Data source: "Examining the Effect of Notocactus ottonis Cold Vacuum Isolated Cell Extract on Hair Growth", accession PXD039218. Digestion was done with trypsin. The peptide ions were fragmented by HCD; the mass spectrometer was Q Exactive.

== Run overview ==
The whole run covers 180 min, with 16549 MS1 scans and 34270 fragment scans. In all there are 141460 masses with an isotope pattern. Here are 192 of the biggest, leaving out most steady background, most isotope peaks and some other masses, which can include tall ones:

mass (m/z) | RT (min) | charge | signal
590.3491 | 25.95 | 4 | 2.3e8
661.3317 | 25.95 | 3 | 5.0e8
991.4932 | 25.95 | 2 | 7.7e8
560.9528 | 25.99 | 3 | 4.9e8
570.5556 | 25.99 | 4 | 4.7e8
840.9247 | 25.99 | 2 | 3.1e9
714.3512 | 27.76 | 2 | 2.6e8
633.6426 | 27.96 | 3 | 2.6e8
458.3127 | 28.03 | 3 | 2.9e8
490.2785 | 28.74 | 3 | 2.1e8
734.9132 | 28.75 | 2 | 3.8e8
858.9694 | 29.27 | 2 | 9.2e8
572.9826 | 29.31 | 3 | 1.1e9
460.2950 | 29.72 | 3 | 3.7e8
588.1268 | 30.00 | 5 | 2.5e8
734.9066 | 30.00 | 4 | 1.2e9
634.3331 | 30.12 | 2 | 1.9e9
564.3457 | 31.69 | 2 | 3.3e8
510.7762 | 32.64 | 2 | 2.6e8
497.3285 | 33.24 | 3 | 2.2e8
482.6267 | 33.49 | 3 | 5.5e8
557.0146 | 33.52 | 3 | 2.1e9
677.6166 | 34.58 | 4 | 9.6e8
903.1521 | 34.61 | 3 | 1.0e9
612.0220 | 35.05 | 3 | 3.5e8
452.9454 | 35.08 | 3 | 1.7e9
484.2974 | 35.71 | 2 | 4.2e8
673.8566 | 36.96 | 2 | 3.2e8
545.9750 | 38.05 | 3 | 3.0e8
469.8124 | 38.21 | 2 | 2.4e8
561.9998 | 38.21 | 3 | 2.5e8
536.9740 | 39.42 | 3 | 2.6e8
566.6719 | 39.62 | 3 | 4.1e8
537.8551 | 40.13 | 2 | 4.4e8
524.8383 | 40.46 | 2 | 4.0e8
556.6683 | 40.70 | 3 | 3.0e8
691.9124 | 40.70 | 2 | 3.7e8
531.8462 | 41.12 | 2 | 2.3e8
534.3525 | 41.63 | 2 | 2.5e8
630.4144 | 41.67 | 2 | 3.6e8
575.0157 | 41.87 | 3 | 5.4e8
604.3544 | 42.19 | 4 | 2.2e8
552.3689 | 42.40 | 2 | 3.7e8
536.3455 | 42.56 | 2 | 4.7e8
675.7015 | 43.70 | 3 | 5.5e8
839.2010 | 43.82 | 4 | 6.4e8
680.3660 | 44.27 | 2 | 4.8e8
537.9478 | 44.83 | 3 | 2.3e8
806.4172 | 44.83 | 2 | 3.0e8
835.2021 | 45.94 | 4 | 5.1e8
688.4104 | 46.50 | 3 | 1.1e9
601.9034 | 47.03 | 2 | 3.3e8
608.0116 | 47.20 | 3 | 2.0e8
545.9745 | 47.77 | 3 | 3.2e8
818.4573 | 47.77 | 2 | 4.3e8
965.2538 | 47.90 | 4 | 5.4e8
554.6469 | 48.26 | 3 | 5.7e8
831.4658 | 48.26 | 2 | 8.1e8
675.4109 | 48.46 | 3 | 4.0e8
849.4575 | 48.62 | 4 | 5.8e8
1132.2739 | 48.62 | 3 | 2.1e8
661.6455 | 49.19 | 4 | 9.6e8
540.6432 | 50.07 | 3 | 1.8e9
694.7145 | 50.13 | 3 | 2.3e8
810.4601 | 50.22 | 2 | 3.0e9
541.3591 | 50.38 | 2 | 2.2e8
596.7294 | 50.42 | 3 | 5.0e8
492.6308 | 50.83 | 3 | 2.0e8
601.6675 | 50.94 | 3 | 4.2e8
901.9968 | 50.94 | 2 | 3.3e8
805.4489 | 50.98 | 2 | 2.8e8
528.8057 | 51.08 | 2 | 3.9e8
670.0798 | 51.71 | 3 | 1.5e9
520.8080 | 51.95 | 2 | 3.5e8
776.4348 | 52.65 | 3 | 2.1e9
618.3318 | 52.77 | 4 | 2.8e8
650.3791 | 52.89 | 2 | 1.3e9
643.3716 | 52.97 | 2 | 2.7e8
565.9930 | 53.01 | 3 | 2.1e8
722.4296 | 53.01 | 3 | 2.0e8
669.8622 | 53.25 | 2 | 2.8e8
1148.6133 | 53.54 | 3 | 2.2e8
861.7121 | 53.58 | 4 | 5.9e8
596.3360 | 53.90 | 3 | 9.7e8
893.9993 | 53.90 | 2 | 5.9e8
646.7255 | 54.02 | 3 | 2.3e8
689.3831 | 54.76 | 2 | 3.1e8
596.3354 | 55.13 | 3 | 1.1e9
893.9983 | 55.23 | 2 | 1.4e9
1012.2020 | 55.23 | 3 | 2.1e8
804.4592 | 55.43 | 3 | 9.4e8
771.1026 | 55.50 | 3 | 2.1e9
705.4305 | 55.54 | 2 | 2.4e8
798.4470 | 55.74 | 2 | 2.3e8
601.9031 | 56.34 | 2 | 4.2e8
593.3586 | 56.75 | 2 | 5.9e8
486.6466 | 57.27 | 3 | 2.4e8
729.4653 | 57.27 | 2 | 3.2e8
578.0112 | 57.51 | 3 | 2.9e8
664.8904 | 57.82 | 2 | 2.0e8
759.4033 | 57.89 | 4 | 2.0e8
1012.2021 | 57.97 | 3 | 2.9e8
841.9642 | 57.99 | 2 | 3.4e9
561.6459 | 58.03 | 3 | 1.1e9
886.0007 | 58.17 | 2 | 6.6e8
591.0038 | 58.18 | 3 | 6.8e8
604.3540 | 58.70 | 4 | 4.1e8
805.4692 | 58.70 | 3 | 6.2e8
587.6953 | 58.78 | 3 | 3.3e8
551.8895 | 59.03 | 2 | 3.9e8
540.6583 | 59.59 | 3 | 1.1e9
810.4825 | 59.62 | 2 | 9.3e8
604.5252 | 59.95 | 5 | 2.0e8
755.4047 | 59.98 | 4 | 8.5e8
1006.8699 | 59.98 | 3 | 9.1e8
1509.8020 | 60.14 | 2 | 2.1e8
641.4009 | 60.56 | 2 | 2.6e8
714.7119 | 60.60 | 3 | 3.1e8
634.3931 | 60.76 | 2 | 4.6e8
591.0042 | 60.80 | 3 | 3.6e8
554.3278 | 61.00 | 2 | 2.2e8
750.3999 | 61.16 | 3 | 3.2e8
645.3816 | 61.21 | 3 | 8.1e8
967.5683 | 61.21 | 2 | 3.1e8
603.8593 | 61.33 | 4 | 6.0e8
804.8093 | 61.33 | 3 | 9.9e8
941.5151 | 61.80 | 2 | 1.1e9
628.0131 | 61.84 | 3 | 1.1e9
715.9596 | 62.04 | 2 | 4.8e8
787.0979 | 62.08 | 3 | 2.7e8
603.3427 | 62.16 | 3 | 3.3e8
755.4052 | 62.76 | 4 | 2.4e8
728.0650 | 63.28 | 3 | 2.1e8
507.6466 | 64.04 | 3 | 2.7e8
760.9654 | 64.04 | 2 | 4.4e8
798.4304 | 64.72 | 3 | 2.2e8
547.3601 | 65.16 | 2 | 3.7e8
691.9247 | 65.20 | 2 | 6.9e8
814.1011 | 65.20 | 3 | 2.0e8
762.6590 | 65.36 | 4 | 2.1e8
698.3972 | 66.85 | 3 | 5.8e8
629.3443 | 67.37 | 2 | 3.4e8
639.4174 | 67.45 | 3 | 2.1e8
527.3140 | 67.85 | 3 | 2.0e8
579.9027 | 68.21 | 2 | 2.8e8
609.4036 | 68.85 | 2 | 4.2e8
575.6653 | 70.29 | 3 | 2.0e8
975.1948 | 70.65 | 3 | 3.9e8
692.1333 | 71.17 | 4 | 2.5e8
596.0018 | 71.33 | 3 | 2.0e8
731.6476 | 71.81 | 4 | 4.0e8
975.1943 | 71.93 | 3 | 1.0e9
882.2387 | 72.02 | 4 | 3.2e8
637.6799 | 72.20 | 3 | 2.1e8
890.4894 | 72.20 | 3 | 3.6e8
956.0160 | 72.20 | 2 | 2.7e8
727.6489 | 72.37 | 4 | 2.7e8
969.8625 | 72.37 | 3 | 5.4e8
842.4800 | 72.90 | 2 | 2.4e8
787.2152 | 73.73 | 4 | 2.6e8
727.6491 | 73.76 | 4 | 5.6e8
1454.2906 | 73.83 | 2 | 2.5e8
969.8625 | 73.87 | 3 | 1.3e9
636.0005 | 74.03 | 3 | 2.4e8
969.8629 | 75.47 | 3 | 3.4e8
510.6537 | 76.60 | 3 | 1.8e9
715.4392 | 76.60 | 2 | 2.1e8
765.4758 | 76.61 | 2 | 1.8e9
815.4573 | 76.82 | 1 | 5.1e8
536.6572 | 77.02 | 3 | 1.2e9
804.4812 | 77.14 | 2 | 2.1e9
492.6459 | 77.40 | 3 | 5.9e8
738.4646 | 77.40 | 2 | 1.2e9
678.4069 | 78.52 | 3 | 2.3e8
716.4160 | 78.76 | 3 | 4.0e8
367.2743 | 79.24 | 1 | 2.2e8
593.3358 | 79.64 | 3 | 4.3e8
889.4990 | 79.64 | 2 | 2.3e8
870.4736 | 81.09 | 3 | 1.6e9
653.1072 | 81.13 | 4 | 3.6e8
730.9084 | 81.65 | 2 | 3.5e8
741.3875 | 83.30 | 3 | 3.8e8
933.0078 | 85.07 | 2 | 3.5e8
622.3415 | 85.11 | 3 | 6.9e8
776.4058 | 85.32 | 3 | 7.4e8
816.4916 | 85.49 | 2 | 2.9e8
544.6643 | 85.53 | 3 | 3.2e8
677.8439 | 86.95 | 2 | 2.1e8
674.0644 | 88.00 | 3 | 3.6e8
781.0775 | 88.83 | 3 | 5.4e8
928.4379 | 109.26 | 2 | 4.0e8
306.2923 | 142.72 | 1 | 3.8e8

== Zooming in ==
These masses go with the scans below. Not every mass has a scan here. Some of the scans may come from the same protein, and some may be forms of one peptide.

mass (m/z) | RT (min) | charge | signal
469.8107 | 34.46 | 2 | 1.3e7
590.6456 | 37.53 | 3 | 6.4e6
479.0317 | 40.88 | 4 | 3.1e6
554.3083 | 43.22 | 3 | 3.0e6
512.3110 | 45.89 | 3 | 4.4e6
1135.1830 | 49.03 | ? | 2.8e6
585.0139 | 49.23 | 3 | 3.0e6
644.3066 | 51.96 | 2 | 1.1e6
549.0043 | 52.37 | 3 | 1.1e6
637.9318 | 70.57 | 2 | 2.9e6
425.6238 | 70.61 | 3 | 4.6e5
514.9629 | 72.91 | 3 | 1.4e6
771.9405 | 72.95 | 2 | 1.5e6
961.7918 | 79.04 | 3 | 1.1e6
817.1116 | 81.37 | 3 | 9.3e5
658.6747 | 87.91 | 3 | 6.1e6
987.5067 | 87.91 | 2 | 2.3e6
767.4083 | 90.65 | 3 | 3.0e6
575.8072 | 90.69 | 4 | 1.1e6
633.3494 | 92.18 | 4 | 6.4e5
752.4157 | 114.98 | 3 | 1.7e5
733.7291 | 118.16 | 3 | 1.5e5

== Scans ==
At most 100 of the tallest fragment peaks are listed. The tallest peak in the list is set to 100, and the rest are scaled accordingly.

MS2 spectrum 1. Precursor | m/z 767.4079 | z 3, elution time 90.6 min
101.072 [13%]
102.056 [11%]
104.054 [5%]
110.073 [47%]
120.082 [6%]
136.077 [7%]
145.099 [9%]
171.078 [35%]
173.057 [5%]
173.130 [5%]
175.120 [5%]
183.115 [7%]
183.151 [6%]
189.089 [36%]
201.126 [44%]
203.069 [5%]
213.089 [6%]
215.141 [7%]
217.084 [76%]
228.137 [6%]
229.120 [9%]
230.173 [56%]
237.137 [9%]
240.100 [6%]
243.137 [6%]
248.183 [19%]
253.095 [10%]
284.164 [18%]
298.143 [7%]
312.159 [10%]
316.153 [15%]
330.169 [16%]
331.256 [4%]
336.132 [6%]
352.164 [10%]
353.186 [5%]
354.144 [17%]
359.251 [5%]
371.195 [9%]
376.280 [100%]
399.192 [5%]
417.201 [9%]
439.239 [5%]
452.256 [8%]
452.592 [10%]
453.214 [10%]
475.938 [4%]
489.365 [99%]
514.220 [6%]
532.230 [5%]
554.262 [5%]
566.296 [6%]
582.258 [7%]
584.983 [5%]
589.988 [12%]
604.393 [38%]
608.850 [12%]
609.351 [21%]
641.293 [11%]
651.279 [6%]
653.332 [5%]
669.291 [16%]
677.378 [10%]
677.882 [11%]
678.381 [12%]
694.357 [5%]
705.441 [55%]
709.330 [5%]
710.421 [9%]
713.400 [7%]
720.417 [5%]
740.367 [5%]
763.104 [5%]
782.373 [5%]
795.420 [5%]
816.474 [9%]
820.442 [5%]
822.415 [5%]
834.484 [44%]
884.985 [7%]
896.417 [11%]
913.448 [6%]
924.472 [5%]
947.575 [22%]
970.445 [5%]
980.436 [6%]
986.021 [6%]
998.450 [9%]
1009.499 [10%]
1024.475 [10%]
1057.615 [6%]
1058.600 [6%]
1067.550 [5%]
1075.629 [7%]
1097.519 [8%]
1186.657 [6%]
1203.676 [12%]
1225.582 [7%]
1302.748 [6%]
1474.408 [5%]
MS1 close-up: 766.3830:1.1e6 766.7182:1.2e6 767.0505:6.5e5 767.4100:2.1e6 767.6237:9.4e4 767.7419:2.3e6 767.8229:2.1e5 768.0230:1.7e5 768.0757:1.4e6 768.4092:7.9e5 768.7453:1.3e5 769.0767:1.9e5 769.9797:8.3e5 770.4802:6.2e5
Ranking: {"TDLSDLTDHVQQLETDLK(tmt)": 0.99}
Fragment ions: 101.07: imm. Q, 102.06: imm. E, 110.07: imm. H, 173.13: internal LS-CO, 183.12: internal LS-H2O, 189.09: a2+, 201.13: internal LS, 203.07: internal SD, 215.14: internal LT, 217.08: b2+, 228.14: internal VQ, 229.12: internal DL, 230.17: cleaved tag, 237.14: internal HV, 243.14: internal LE, 253.10: internal DH, 298.14: internal DLS-H2O, 312.16: b3-H2O+, 316.15: internal DLS, 330.17: b3+, 336.13: internal TDH-H2O, 352.16: internal DHV, 353.19: internal QLE-H2O, 354.14: internal TDH, 359.25: y1-NH3+, 371.20: internal QLE, 376.28: y1+, 399.19: b4-H2O+, 417.20: b4+, 453.21: internal TDHV, 489.37: y2+, 514.22: b5-H2O+, 532.23: b5+, 604.39: y3+, 705.44: y4+, 720.42: y10++, 816.47: y5-H2O+, 834.48: y5+, 884.99: y13++, 947.58: y6+, 980.44: b9-H2O+, 986.02: y15++, 998.45: b9+, 1057.62: y7-H2O+, 1058.60: y7-NH3+, 1075.63: y7+, 1097.52: b10+, 1186.66: y8-NH3+, 1203.68: y8+, 1225.58: b11+, 1302.75: y9+

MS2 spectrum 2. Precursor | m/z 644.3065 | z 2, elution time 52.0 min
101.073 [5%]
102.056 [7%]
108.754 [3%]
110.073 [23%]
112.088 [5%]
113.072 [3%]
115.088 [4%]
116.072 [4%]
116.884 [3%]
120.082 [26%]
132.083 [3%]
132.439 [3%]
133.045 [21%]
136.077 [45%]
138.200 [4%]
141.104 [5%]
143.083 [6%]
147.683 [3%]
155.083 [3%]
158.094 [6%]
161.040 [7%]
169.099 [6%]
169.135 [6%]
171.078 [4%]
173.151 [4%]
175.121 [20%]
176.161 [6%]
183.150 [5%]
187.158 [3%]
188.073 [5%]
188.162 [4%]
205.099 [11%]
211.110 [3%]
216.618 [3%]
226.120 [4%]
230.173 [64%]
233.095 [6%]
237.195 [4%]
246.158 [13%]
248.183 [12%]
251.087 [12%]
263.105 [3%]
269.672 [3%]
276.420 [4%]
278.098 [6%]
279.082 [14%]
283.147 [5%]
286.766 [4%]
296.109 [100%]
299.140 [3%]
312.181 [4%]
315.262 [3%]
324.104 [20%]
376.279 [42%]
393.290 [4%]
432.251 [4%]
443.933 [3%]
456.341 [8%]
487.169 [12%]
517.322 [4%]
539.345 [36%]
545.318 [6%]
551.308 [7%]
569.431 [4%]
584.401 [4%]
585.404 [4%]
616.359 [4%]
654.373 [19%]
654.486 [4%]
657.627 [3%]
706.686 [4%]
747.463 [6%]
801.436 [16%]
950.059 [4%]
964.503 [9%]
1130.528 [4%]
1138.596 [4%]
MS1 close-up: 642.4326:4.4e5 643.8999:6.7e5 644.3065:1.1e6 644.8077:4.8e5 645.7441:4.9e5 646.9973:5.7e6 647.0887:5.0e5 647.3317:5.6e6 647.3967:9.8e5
Ranking: no reliable match

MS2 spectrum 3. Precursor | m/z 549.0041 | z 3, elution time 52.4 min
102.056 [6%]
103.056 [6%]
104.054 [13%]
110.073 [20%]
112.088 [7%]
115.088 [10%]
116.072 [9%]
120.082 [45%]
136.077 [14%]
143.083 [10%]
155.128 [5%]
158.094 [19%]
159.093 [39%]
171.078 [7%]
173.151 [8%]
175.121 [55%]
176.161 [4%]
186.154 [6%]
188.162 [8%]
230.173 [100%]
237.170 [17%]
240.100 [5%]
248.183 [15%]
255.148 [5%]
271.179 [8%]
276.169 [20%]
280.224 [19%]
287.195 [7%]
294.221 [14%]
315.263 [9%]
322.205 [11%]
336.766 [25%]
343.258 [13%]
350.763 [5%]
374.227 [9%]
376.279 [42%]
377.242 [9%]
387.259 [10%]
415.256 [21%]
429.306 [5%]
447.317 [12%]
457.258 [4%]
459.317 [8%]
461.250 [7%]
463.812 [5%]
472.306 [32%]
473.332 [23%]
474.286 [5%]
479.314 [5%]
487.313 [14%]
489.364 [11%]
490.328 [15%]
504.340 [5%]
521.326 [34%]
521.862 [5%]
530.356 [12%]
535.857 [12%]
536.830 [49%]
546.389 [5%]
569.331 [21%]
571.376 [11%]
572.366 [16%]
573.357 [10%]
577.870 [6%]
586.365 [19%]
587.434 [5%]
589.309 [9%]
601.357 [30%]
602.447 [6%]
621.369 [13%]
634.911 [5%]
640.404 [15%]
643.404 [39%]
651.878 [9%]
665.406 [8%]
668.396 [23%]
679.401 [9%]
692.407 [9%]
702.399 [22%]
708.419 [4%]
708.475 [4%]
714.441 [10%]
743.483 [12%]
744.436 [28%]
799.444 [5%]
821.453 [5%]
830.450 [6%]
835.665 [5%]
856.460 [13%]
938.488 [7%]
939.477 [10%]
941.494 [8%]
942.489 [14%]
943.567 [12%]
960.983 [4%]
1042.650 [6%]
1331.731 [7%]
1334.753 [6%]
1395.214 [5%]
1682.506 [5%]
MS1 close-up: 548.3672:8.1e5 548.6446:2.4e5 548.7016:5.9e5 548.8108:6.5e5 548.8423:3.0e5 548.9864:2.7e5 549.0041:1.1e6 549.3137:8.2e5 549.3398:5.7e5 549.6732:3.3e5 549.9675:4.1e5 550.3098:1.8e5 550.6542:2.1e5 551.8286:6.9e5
Ranking: {"(tmt)-LAK(tmt)GDEVWLR": 0.99}
Fragment ions: 102.06: imm. E, 112.09: imm. R-NH3, 158.09: y1-NH3+, 159.09: imm. W, 175.12: y1+, 230.17: cleaved tag, 271.18: y2-NH3+, 315.26: a1+, 343.26: b1+, 457.26: y3-NH3+, 472.31: b5++, 474.29: y3+, 536.83: b6++, 573.36: y4+, 586.37: b7++, 601.36: internal AK(tmt)GD, 651.88: y9++, 679.40: b8++, 702.40: y5+

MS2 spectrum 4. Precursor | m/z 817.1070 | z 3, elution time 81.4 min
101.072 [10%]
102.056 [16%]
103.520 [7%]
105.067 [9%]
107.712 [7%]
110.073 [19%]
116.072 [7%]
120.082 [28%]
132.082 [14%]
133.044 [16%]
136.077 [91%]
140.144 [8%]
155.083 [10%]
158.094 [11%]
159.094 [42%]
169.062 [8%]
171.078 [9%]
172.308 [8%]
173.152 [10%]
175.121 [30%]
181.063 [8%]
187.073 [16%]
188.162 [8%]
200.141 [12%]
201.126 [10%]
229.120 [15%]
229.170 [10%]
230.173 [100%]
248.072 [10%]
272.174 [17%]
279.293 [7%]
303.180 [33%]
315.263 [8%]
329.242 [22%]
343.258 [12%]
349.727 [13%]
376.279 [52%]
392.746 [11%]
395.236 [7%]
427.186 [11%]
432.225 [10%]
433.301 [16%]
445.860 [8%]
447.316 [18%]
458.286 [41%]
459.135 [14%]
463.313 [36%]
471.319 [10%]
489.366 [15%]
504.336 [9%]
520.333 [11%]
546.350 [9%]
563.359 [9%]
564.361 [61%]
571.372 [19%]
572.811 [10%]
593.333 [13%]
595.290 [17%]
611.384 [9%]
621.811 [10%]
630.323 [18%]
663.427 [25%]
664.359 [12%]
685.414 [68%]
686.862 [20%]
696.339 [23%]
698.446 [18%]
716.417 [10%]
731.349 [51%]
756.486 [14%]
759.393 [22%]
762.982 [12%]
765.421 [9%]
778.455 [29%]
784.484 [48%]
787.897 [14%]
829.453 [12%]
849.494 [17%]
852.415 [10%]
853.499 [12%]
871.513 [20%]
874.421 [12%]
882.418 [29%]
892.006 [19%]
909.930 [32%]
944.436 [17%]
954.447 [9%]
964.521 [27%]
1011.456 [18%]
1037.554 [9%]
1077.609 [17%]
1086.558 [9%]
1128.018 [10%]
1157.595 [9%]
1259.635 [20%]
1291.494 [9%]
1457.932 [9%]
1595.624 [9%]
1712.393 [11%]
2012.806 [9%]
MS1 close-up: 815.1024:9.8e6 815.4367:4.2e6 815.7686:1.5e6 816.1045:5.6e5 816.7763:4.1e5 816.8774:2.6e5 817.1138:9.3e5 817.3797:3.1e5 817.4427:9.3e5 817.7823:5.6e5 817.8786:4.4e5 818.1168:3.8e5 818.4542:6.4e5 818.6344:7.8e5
Ranking: {"(tmt)-VELNVSC(cam)NNLLDADVTSK(tmt)": 0.90}
Fragment ions: 102.06: imm. E, 133.04: imm. C(cam), 230.17: cleaved tag, 329.24: b1+, 376.28: y1+, 458.29: b2+, 463.31: y2+, 546.35: y3-H2O+, 564.36: y3+, 571.37: b3+, 663.43: y4+, 685.41: b4+, 756.49: a5+, 778.46: y5+, 784.48: b5+, 849.49: y6+, 853.50: b6-H2O+, 871.51: b6+, 964.52: y7+, 1077.61: y8+, 1259.64: b9+

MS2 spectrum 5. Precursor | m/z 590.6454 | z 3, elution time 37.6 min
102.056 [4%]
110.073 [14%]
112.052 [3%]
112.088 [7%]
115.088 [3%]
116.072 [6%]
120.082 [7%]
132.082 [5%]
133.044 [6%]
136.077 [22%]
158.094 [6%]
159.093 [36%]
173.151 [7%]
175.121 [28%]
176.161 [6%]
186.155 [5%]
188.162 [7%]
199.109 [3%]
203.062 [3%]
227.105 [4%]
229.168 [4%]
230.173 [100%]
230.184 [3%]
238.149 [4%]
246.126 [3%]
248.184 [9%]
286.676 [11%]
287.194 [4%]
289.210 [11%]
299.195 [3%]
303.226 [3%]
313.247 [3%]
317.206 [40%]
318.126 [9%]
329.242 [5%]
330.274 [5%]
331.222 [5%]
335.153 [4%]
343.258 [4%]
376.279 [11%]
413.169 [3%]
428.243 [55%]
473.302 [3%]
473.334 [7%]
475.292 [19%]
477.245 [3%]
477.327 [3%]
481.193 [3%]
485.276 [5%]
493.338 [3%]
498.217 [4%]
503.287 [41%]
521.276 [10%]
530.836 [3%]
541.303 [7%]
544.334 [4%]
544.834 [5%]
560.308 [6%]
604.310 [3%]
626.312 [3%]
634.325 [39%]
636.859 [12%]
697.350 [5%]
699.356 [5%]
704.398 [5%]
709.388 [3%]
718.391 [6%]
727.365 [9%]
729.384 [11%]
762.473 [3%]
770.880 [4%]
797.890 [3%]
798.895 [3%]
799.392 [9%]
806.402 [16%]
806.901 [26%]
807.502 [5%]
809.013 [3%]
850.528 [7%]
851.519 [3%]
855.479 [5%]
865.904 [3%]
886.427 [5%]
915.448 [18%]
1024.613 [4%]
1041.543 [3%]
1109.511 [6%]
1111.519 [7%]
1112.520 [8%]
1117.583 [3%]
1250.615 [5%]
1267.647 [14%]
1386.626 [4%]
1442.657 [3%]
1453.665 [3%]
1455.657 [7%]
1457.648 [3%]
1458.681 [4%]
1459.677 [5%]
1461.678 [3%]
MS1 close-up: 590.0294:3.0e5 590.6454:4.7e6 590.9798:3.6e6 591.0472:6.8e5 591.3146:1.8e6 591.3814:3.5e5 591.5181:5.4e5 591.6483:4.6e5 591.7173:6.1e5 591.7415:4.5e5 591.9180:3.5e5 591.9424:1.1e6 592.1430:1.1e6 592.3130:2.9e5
Ranking: {"(tmt)-SWPEADK(tmt)YC(cam)R": 0.99}
Fragment ions: 102.06: imm. E, 112.09: imm. R-NH3, 133.04: imm. C(cam), 136.08: imm. Y, 158.09: y1-NH3+, 159.09: imm. W, 175.12: y1+, 199.11: internal PE-CO, 227.11: internal PE, 230.17: cleaved tag, 289.21: a1+, 317.21: b1+, 318.13: y2-NH3+, 335.15: y2+, 413.17: internal PEAD, 428.24: y4++, 475.29: a2+, 477.25: y5-NH3++, 481.19: y3-NH3+, 485.28: b2-H2O+, 498.22: y3+, 503.29: b2+, 521.28: y6++, 544.33: internal ADK(tmt), 634.33: y8++, 636.86: b7++, 709.39: b8-H2O++, 718.39: b8++, 727.37: y9++, 729.38: b4+, 855.48: y4+, 915.45: b6+, 1041.54: y6+, 1250.62: y8-NH3+, 1267.65: y8+

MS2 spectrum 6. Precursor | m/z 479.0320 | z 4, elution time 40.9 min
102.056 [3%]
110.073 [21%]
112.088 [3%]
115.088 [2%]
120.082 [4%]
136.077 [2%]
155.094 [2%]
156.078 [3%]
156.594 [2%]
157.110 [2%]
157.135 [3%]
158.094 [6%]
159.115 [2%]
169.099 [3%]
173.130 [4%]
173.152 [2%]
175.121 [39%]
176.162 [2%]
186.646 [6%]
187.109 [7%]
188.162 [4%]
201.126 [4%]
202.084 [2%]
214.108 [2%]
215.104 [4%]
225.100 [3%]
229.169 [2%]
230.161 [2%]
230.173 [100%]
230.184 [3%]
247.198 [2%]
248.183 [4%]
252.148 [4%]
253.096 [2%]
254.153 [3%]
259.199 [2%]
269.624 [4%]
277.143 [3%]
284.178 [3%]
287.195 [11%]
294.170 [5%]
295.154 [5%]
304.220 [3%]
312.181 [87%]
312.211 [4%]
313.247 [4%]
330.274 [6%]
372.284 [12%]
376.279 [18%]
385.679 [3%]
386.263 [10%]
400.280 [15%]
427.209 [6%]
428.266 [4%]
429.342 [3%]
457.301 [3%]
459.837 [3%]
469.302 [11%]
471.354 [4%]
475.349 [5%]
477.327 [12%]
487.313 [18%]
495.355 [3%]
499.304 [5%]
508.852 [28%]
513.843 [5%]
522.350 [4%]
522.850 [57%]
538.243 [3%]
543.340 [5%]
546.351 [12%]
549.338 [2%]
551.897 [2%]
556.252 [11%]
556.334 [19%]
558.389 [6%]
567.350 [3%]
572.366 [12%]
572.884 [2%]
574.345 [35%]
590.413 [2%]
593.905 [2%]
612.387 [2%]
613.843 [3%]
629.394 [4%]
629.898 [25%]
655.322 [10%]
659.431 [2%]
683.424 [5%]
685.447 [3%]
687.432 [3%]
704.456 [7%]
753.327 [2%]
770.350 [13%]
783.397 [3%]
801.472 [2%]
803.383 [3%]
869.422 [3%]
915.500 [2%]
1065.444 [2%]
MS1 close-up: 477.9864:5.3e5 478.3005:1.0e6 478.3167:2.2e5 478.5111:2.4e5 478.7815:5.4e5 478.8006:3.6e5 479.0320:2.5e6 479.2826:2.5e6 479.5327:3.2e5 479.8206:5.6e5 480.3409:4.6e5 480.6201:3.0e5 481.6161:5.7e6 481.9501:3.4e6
Ranking: {"(tmt)-GISSLK(tmt)VDVEDHR": 0.99}
Fragment ions: 102.06: imm. E, 110.07: imm. H, 112.09: imm. R-NH3, 156.59: y2++, 157.11: y1-H2O+, 158.09: y1-NH3+, 173.13: internal IS-CO, 175.12: y1+, 187.11: internal VD-CO, 201.13: internal IS, 214.11: y3++, 215.10: internal VD, 225.10: internal DH-CO, 230.17: cleaved tag, 253.10: internal DH, 259.20: a1+, 269.62: y4-H2O++, 287.20: b1+, 294.17: y2-H2O+, 295.15: y2-NH3+, 312.18: y2+, 372.28: a2+, 385.68: y6++, 400.28: b2+, 427.21: y3+, 469.30: b3-H2O+, 471.35: internal LK(tmt), 487.31: b3+, 513.84: b6-H2O++, 522.85: b6++, 538.24: y4-H2O+, 546.35: a4+, 556.25: y4+, 556.33: b4-H2O+, 558.39: internal SLK(tmt), 572.37: internal K(tmt)VD, 574.35: b4+, 613.84: y8++, 629.90: b8++, 655.32: y5+, 659.43: a5+, 685.45: internal LK(tmt)VD, 687.43: b5+, 753.33: y6-NH3+, 770.35: y6+, 801.47: b11++, 869.42: y7+

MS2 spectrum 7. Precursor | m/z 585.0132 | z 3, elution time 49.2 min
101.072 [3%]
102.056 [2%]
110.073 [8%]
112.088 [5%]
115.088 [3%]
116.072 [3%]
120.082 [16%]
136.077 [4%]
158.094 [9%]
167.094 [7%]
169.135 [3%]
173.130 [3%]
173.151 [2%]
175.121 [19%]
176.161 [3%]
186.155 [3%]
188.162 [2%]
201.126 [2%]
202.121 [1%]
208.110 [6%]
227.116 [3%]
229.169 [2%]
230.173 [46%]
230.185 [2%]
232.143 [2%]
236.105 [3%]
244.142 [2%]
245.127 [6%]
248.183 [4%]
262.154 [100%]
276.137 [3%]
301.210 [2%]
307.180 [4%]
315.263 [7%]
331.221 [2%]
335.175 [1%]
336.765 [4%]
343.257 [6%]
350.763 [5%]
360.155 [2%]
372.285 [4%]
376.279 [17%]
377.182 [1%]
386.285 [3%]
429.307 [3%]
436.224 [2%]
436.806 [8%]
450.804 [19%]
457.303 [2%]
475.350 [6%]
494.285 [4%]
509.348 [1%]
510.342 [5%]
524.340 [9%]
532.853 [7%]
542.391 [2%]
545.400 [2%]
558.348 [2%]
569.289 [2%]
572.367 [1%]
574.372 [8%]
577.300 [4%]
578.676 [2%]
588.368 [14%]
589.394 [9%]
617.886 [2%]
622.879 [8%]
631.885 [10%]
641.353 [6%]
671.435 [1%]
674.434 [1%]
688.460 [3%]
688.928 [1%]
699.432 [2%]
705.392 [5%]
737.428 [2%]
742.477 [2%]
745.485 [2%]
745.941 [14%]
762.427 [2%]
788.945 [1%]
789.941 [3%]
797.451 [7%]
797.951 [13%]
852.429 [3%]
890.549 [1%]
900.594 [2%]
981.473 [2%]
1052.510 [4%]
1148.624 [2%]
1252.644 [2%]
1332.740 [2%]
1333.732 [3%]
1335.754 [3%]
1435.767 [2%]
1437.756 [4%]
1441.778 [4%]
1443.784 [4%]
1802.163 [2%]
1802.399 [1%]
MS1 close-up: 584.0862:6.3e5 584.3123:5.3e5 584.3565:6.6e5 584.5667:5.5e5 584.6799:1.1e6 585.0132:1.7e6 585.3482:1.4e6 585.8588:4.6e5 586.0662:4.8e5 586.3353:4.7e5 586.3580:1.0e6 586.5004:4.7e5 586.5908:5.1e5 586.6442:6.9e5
Ranking: {"(tmt)-IK(tmt)AEFQSLDSR isolated at M+1": 0.99}
Fragment ions: 101.07: imm. Q, 102.06: imm. E, 112.09: imm. R-NH3, 120.08: imm. F, 158.09: y1-NH3+, 173.13: internal SL-CO, 175.12: y1+, 201.13: internal SL, 230.17: cleaved tag, 244.14: y2-H2O+, 245.13: y2-NH3+, 262.15: y2+, 276.14: internal FQ, 315.26: a1+, 343.26: b1+, 350.76: b2++, 360.16: y3-NH3+, 377.18: y3+, 386.29: b3++, 429.31: internal K(tmt)A, 450.80: b4++, 524.34: b5++, 558.35: internal K(tmt)AE, 577.30: y5+, 578.68: p-H2O+++, 588.37: b6++, 622.88: b7-H2O++, 631.89: b7++, 705.39: y10++, 737.43: b9-NH3++, 745.94: b9++, 852.43: y7+, 900.59: b4+, 981.47: y8+, 1052.51: y9+

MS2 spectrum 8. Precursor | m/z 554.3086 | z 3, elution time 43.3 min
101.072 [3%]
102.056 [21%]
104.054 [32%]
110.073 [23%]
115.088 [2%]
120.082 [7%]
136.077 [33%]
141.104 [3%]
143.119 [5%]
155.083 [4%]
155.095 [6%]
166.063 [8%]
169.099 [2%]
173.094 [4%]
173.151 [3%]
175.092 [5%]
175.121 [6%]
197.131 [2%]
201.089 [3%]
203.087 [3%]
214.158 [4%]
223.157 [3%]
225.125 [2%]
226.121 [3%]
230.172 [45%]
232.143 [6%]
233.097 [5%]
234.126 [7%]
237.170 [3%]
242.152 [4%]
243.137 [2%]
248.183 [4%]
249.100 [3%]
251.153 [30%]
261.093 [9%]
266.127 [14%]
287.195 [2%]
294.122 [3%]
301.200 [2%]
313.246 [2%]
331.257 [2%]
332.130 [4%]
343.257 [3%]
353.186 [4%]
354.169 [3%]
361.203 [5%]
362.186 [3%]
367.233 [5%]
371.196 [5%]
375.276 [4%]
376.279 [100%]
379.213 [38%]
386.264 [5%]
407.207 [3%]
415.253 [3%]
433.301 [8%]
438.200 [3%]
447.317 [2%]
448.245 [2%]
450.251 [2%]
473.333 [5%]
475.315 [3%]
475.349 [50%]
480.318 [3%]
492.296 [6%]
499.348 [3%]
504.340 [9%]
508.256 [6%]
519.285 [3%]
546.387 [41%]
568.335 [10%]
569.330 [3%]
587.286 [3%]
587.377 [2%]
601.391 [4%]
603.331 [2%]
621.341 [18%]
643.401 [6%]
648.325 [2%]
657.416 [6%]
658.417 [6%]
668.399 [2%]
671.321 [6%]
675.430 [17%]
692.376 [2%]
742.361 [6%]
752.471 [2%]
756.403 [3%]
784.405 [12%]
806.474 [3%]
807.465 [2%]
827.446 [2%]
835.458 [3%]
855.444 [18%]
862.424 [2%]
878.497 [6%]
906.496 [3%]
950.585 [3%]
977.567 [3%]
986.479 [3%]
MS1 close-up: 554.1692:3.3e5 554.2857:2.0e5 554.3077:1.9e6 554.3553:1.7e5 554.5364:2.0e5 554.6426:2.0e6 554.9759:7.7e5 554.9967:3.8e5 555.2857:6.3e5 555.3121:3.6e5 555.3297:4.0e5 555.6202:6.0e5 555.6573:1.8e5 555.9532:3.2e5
Ranking: {"IHQIEYAMEAVK(tmt)": 0.99}
Fragment ions: 101.07: imm. Q, 102.06: imm. E, 104.05: imm. M, 110.07: imm. H, 136.08: imm. Y, 173.09: internal EA-CO, 175.09: internal AM-CO, 201.09: internal EA, 203.09: internal AM, 214.16: internal QI-CO, 223.16: a2+, 225.13: internal IE-H2O, 230.17: cleaved tag, 233.10: internal ME-CO, 242.15: internal QI, 243.14: internal IE, 251.15: b2+, 261.09: internal ME, 266.13: internal HQ, 332.13: internal AME, 353.19: internal QIE-H2O, 361.20: b3-H2O+, 362.19: b3-NH3+, 371.20: internal QIE, 376.28: y1+, 379.21: b3+, 475.35: y2+, 492.30: b4+, 508.26: internal HQIE, 546.39: y3+, 603.33: b5-H2O+, 621.34: b5+, 657.42: y4-H2O+, 675.43: y4+, 784.41: b6+, 806.47: y5+, 827.45: a7+, 855.44: b7+, 986.48: b8+

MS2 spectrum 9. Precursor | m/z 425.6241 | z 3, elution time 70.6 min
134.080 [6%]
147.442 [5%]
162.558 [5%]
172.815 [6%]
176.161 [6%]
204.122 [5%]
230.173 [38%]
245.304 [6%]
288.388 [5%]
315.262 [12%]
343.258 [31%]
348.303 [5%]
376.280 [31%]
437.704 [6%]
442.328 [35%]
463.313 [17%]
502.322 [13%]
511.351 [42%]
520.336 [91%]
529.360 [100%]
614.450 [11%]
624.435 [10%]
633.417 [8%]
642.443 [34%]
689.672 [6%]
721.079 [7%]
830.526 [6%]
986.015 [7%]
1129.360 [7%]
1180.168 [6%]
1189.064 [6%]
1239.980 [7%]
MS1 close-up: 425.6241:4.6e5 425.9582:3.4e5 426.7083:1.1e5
Ranking: {"(tmt)-LVSLIGSK(tmt)": 0.99}
Fragment ions: 230.17: cleaved tag, 315.26: a1+, 343.26: b1+, 376.28: y1+, 442.33: b2+, 463.31: y2+, 502.32: y3-H2O+, 511.35: b3-H2O+, 520.34: y3+, 529.36: b3+, 614.45: a4+, 624.44: b4-H2O+, 633.42: y4+, 642.44: b4+

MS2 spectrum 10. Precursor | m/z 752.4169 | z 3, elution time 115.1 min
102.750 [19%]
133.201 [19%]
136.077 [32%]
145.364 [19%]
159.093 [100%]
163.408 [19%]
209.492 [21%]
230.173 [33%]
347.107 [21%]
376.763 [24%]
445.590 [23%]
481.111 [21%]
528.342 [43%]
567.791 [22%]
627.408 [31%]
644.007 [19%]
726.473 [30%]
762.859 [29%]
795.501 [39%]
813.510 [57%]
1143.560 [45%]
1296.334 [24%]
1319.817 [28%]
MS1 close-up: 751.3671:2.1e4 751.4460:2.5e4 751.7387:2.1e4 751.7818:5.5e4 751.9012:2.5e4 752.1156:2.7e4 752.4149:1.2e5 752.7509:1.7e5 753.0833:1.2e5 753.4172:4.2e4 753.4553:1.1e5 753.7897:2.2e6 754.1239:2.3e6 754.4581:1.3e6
Ranking: {"(tmt)-LANVVSWIGLTDQNGPWR": 0.90}
Fragment ions: 159.09: imm. W, 230.17: cleaved tag, 528.34: b3+, 627.41: b4+, 726.47: b5+, 795.50: b6-H2O+, 813.51: b6+, 1143.56: y10+

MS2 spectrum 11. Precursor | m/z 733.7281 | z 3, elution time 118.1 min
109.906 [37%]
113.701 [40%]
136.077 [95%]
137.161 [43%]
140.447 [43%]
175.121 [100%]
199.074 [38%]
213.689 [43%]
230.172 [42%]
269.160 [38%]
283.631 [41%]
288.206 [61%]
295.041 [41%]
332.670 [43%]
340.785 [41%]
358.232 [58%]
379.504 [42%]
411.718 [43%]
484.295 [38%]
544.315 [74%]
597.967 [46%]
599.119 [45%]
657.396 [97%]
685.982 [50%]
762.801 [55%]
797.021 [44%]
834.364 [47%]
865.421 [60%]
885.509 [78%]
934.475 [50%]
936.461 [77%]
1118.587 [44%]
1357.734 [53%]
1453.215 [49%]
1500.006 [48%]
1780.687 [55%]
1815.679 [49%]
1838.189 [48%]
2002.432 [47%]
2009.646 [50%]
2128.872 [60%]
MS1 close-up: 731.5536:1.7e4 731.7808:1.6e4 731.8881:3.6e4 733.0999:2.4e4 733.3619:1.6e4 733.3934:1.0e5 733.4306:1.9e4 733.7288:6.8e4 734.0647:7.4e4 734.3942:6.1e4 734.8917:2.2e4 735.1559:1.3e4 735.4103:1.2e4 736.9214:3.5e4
Ranking: {"(tmt)-QWLIDTLYAFNSGAVDR isolated at M+1": 0.90}
Fragment ions: 136.08: imm. Y, 175.12: y1+, 230.17: cleaved tag, 358.23: b1+, 544.32: b2+, 657.40: b3+, 865.42: y8+, 885.51: b5+, 936.46: y9+

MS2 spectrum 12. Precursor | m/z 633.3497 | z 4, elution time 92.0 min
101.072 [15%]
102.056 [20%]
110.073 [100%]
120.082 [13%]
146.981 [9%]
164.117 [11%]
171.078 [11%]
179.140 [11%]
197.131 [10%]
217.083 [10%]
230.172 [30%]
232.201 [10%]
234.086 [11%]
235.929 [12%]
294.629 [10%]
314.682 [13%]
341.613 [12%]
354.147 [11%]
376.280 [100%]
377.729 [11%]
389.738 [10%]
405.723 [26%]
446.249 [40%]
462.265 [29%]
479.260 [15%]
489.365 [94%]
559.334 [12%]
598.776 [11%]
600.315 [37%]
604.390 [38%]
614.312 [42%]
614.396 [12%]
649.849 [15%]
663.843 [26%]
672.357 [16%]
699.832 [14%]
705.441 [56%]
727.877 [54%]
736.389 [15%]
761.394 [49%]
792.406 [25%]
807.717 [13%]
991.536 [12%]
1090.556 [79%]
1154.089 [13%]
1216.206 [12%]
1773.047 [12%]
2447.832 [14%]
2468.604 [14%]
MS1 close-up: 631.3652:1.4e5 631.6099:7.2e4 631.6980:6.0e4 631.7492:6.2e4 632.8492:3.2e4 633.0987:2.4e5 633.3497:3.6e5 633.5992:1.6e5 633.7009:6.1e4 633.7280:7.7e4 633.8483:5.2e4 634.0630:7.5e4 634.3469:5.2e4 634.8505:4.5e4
Ranking: {"(tmt)-TDLSDLTDHVQQLETDLK(tmt) isolated at M+1": 0.98}
Fragment ions: 101.07: imm. Q, 102.06: imm. E, 110.07: imm. H, 217.08: internal TD, 230.17: cleaved tag, 354.15: internal TDH, 376.28: y1+, 446.25: b2+, 489.37: y2+, 559.33: b3+, 604.39: y3+, 614.31: b9++, 663.84: b10++, 705.44: y4+, 727.88: b11++, 761.39: b5+, 1090.56: b8+

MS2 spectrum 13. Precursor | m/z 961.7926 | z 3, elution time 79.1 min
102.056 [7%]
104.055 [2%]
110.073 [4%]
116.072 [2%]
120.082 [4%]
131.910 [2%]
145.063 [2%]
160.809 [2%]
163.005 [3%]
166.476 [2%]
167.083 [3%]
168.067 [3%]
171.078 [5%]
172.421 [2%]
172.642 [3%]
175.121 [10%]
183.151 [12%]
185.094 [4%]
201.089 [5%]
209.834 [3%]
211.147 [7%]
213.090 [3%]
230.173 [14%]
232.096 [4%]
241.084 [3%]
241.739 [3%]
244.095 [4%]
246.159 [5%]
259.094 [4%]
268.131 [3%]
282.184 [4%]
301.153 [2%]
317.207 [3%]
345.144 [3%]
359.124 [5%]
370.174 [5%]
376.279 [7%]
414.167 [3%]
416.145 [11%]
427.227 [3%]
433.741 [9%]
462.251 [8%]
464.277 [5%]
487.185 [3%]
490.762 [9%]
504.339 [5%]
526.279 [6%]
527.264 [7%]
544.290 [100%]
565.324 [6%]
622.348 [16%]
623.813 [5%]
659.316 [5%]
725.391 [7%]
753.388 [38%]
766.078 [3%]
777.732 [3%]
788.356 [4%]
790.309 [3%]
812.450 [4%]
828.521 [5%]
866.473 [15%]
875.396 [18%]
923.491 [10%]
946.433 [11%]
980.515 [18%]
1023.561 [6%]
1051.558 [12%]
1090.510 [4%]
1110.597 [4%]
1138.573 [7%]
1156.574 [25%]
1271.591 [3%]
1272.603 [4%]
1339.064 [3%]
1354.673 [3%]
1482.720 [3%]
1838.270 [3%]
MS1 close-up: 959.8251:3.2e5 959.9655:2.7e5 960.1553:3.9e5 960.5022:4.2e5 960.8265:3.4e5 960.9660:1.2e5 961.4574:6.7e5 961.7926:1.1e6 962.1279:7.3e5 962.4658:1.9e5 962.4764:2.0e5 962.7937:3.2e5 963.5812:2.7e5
Ranking: {"(tmt)-SFTGMLGGASSGAEEDPLASEDPSNAR isolated at M+1": 0.99}
Fragment ions: 102.06: imm. E, 104.06: imm. M, 120.08: imm. F, 145.06: internal SG, 167.08: internal PS-H2O, 175.12: y1+, 183.15: internal PL-CO, 185.09: internal PS, 201.09: internal AE, 211.15: internal PL, 213.09: internal DP, 230.17: cleaved tag, 232.10: internal SSG, 241.08: internal EE-H2O, 246.16: y2+, 259.09: internal EE, 282.18: internal PLA, 317.21: b1+, 345.14: internal SGAE, 370.17: internal PSNA, 414.17: internal DPSN, 464.28: b2+, 526.28: y5-H2O+, 527.26: y5-NH3+, 544.29: y5+, 565.32: b3+, 622.35: b4+, 659.32: y6+, 725.39: a5+, 753.39: b5+, 788.36: y7+, 866.47: b6+, 875.40: y8+, 923.49: b7+, 946.43: y9+, 980.52: b8+, 1023.56: a9+, 1051.56: b9+, 1110.60: a10+, 1138.57: b10+, 1156.57: y11+, 1271.59: y12+, 1272.60: y12+ 13C, 1482.72: b14+

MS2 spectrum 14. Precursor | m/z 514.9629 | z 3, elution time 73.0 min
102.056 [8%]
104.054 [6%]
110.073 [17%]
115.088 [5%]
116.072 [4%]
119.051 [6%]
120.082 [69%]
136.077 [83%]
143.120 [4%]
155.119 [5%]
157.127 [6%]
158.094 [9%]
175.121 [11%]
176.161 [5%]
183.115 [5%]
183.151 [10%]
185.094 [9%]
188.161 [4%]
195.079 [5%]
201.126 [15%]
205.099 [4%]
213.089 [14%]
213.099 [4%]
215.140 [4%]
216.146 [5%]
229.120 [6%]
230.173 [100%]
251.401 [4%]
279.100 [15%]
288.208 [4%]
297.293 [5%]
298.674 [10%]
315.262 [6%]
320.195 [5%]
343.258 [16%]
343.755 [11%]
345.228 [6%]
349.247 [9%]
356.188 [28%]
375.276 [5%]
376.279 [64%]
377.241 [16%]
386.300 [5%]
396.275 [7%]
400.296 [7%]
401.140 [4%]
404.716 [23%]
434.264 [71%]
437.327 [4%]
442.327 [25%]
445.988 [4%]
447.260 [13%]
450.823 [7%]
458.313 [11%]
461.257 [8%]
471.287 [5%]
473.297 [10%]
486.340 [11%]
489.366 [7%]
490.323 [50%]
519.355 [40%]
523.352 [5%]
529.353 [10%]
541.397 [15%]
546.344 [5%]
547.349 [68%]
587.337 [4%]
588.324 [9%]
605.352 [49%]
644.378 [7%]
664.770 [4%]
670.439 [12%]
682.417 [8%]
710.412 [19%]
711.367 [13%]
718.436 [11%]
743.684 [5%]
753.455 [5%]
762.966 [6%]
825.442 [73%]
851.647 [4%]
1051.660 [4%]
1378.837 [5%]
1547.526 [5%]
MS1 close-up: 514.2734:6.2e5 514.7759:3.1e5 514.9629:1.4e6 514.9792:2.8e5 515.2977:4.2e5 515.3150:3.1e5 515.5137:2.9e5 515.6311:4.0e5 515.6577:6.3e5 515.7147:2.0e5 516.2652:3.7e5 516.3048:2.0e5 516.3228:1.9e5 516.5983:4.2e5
Ranking: {"(tmt)-FGIYDIDNK(tmt)": 0.99}
Fragment ions: 120.08: imm. F, 136.08: imm. Y, 201.13: internal DI-CO, 229.12: internal DI, 230.17: cleaved tag, 279.10: internal YD, 349.25: a1+, 376.28: y1+, 377.24: b1+, 434.26: b2+, 473.30: y2-NH3+, 490.32: y2+, 519.36: a3+, 547.35: b3+, 587.34: y3-H2O+, 588.32: y3-NH3+, 605.35: y3+, 682.42: a4+, 710.41: b4+, 718.44: y4+, 825.44: b5+

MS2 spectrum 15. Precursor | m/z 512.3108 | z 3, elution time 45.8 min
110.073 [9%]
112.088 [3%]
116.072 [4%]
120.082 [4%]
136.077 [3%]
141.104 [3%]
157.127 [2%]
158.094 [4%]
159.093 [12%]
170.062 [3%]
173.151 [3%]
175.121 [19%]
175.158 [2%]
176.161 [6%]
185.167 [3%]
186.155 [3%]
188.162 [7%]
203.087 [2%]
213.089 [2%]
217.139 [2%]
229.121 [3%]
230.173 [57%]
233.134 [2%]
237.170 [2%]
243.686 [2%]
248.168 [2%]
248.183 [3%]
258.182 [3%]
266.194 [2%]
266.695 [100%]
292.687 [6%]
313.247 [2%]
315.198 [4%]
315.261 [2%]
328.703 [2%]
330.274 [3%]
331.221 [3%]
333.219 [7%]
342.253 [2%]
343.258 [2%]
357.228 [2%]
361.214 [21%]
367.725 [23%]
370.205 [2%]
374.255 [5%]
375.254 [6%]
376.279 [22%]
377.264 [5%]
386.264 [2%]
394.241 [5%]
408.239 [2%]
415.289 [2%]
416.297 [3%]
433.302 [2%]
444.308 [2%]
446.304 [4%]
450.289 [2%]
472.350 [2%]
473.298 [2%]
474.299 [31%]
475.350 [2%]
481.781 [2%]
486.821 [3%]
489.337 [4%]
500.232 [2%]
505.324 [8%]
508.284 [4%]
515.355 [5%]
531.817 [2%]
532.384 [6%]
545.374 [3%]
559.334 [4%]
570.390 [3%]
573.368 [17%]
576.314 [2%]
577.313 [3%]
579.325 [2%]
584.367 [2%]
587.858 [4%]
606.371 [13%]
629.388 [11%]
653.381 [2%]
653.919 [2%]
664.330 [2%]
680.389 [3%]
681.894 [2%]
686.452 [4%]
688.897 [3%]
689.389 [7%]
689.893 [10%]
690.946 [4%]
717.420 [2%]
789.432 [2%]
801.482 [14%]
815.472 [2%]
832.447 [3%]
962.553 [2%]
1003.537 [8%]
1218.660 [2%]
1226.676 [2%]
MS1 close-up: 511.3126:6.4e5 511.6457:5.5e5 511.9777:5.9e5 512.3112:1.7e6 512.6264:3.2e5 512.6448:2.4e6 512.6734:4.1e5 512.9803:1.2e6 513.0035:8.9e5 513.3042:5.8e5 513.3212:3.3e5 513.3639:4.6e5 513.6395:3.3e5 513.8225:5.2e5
Ranking: {"(tmt)-MLVLDSDK(tmt)R": 0.99}
Fragment ions: 112.09: imm. R-NH3, 158.09: y1-NH3+, 175.12: y1+, 229.12: internal LD, 230.17: cleaved tag, 258.18: y2-NH3++, 266.70: y2++, 333.22: a1+, 361.21: b1+, 367.73: y4++, 446.30: a2+, 473.30: internal DK(tmt), 474.30: b2+, 481.78: y6++, 515.36: y2-NH3+, 532.38: y2+, 545.37: a3+, 573.37: b3+, 587.86: y8++, 686.45: b4+, 717.42: y4-NH3+, 801.48: b5+, 832.45: y5-NH3+, 962.55: y6+, 1003.54: b7+

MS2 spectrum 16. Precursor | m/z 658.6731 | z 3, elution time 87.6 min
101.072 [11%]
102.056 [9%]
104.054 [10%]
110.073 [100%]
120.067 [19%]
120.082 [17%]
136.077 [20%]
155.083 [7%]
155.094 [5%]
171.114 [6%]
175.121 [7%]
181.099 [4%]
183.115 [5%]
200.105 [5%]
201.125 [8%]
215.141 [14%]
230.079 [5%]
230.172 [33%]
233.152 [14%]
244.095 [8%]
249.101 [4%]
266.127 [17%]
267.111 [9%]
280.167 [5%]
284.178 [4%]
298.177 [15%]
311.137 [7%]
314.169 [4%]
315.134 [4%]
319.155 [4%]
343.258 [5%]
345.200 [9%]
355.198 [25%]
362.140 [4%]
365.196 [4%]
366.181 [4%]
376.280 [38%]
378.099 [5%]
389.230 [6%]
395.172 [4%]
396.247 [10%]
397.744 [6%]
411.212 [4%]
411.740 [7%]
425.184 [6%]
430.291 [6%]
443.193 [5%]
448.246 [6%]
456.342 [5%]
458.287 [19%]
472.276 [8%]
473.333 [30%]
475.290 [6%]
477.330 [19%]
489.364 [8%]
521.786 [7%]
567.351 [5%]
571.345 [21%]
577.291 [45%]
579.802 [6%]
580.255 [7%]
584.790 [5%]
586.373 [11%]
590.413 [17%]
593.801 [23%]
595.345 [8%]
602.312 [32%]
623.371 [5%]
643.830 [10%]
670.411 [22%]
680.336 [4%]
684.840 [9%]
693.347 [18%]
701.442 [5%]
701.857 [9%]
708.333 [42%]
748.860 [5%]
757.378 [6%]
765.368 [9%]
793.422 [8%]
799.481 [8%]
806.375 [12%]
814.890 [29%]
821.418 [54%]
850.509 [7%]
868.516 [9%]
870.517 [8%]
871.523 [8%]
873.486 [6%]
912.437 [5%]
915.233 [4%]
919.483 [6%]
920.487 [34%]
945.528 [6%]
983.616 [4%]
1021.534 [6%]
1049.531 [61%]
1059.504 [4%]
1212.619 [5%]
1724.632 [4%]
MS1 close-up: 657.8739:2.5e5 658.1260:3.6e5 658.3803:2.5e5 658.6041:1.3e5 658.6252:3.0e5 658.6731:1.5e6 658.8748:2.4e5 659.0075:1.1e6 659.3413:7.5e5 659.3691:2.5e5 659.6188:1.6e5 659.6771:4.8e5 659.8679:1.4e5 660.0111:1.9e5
Ranking: {"(tmt)-SMEMLVEHQAQDILT": 0.99}
Fragment ions: 101.07: imm. Q, 102.06: y1-H2O+, 104.05: imm. M, 110.07: imm. H, 120.07: y1+, 200.11: internal QA, 215.14: y2-H2O+, 230.17: cleaved tag, 233.15: y2+, 244.10: internal QD, 249.10: internal EH-H2O, 266.13: internal HQ, 267.11: internal EH, 315.13: internal AQD, 366.18: internal VEH, 395.17: internal EHQ, 443.19: internal QAQD, 448.25: b2+, 577.29: b3+, 584.79: b8-H2O++, 593.80: b8++, 680.34: a4+, 684.84: b10-NH3++, 693.35: b10++, 708.33: b4+, 748.86: b11-NH3++, 757.38: b11++, 793.42: a5+, 806.38: b12-NH3++, 814.89: b12++, 821.42: b5+, 920.49: b6+, 1021.53: a7+, 1049.53: b7+

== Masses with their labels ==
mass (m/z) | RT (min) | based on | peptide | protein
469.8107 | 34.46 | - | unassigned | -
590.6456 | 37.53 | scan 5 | (tmt)-SWPEADK(tmt)YC(cam)R | Clec10a
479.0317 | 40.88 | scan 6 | (tmt)-GISSLK(tmt)VDVEDHR | Clec10a
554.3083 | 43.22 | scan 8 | IHQIEYAMEAVK(tmt) | Psma1
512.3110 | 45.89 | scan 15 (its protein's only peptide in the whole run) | (tmt)-MLVLDSDK(tmt)R | Mapk14 (rests on one peptide)
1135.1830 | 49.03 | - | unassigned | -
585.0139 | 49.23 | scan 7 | (tmt)-IK(tmt)AEFQSLDSR isolated at M+1 | Clec10a
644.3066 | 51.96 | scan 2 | unassigned | -
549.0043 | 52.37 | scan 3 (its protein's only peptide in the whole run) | (tmt)-LAK(tmt)GDEVWLR | C1qtnf3 (rests on one peptide)
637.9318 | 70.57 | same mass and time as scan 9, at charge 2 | (tmt)-LVSLIGSK(tmt) | Psma1
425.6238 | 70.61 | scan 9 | (tmt)-LVSLIGSK(tmt) | Psma1
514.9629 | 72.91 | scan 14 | (tmt)-FGIYDIDNK(tmt) | Cpne3 (or a close relative)
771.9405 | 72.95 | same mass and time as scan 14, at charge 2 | (tmt)-FGIYDIDNK(tmt) | Cpne3 (or a close relative)
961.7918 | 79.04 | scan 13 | (tmt)-SFTGMLGGASSGAEEDPLASEDPSNAR isolated at M+1 | Kif13b
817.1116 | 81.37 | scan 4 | (tmt)-VELNVSC(cam)NNLLDADVTSK(tmt) | Cpne3
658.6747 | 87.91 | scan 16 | (tmt)-SMEMLVEHQAQDILT | Psmd13
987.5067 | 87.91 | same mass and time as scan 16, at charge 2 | (tmt)-SMEMLVEHQAQDILT | Psmd13
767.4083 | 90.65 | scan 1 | TDLSDLTDHVQQLETDLK(tmt) | a variant or close relative of Clec10a
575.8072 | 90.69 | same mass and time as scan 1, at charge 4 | TDLSDLTDHVQQLETDLK(tmt) | a variant or close relative of Clec10a
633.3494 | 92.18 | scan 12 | (tmt)-TDLSDLTDHVQQLETDLK(tmt) isolated at M+1 | a variant or close relative of Clec10a
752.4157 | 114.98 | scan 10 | (tmt)-LANVVSWIGLTDQNGPWR | Clec10a
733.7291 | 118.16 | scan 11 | (tmt)-QWLIDTLYAFNSGAVDR isolated at M+1 | Psmd13

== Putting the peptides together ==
- Scans 1, 5, 6, 7, 10 and 12: 5 peptides of C-type lectin domain family 10 member A (Clec10a, P49300, Mus musculus) or of its close relatives.
- Scans 4 and 14: 2 peptides of Copine-3 (Cpne3, Q8BT60, Mus musculus). These scans cover residues 9-26 and 77-85 of its 533 residues. 1 of the peptides could also come from a close relative.
- Scans 8 and 9: 2 peptides of Proteasome subunit alpha type-1 (Psma1, Q9R1P4, Mus musculus). These scans cover residues 19-30 and 108-115 of its 263 residues.
- Scans 11 and 16: 2 peptides of 26S proteasome non-ATPase regulatory subunit 13 (Psmd13, Q9WVJ2, Mus musculus). These scans cover residues 231-247 and 362-376 of its 376 residues.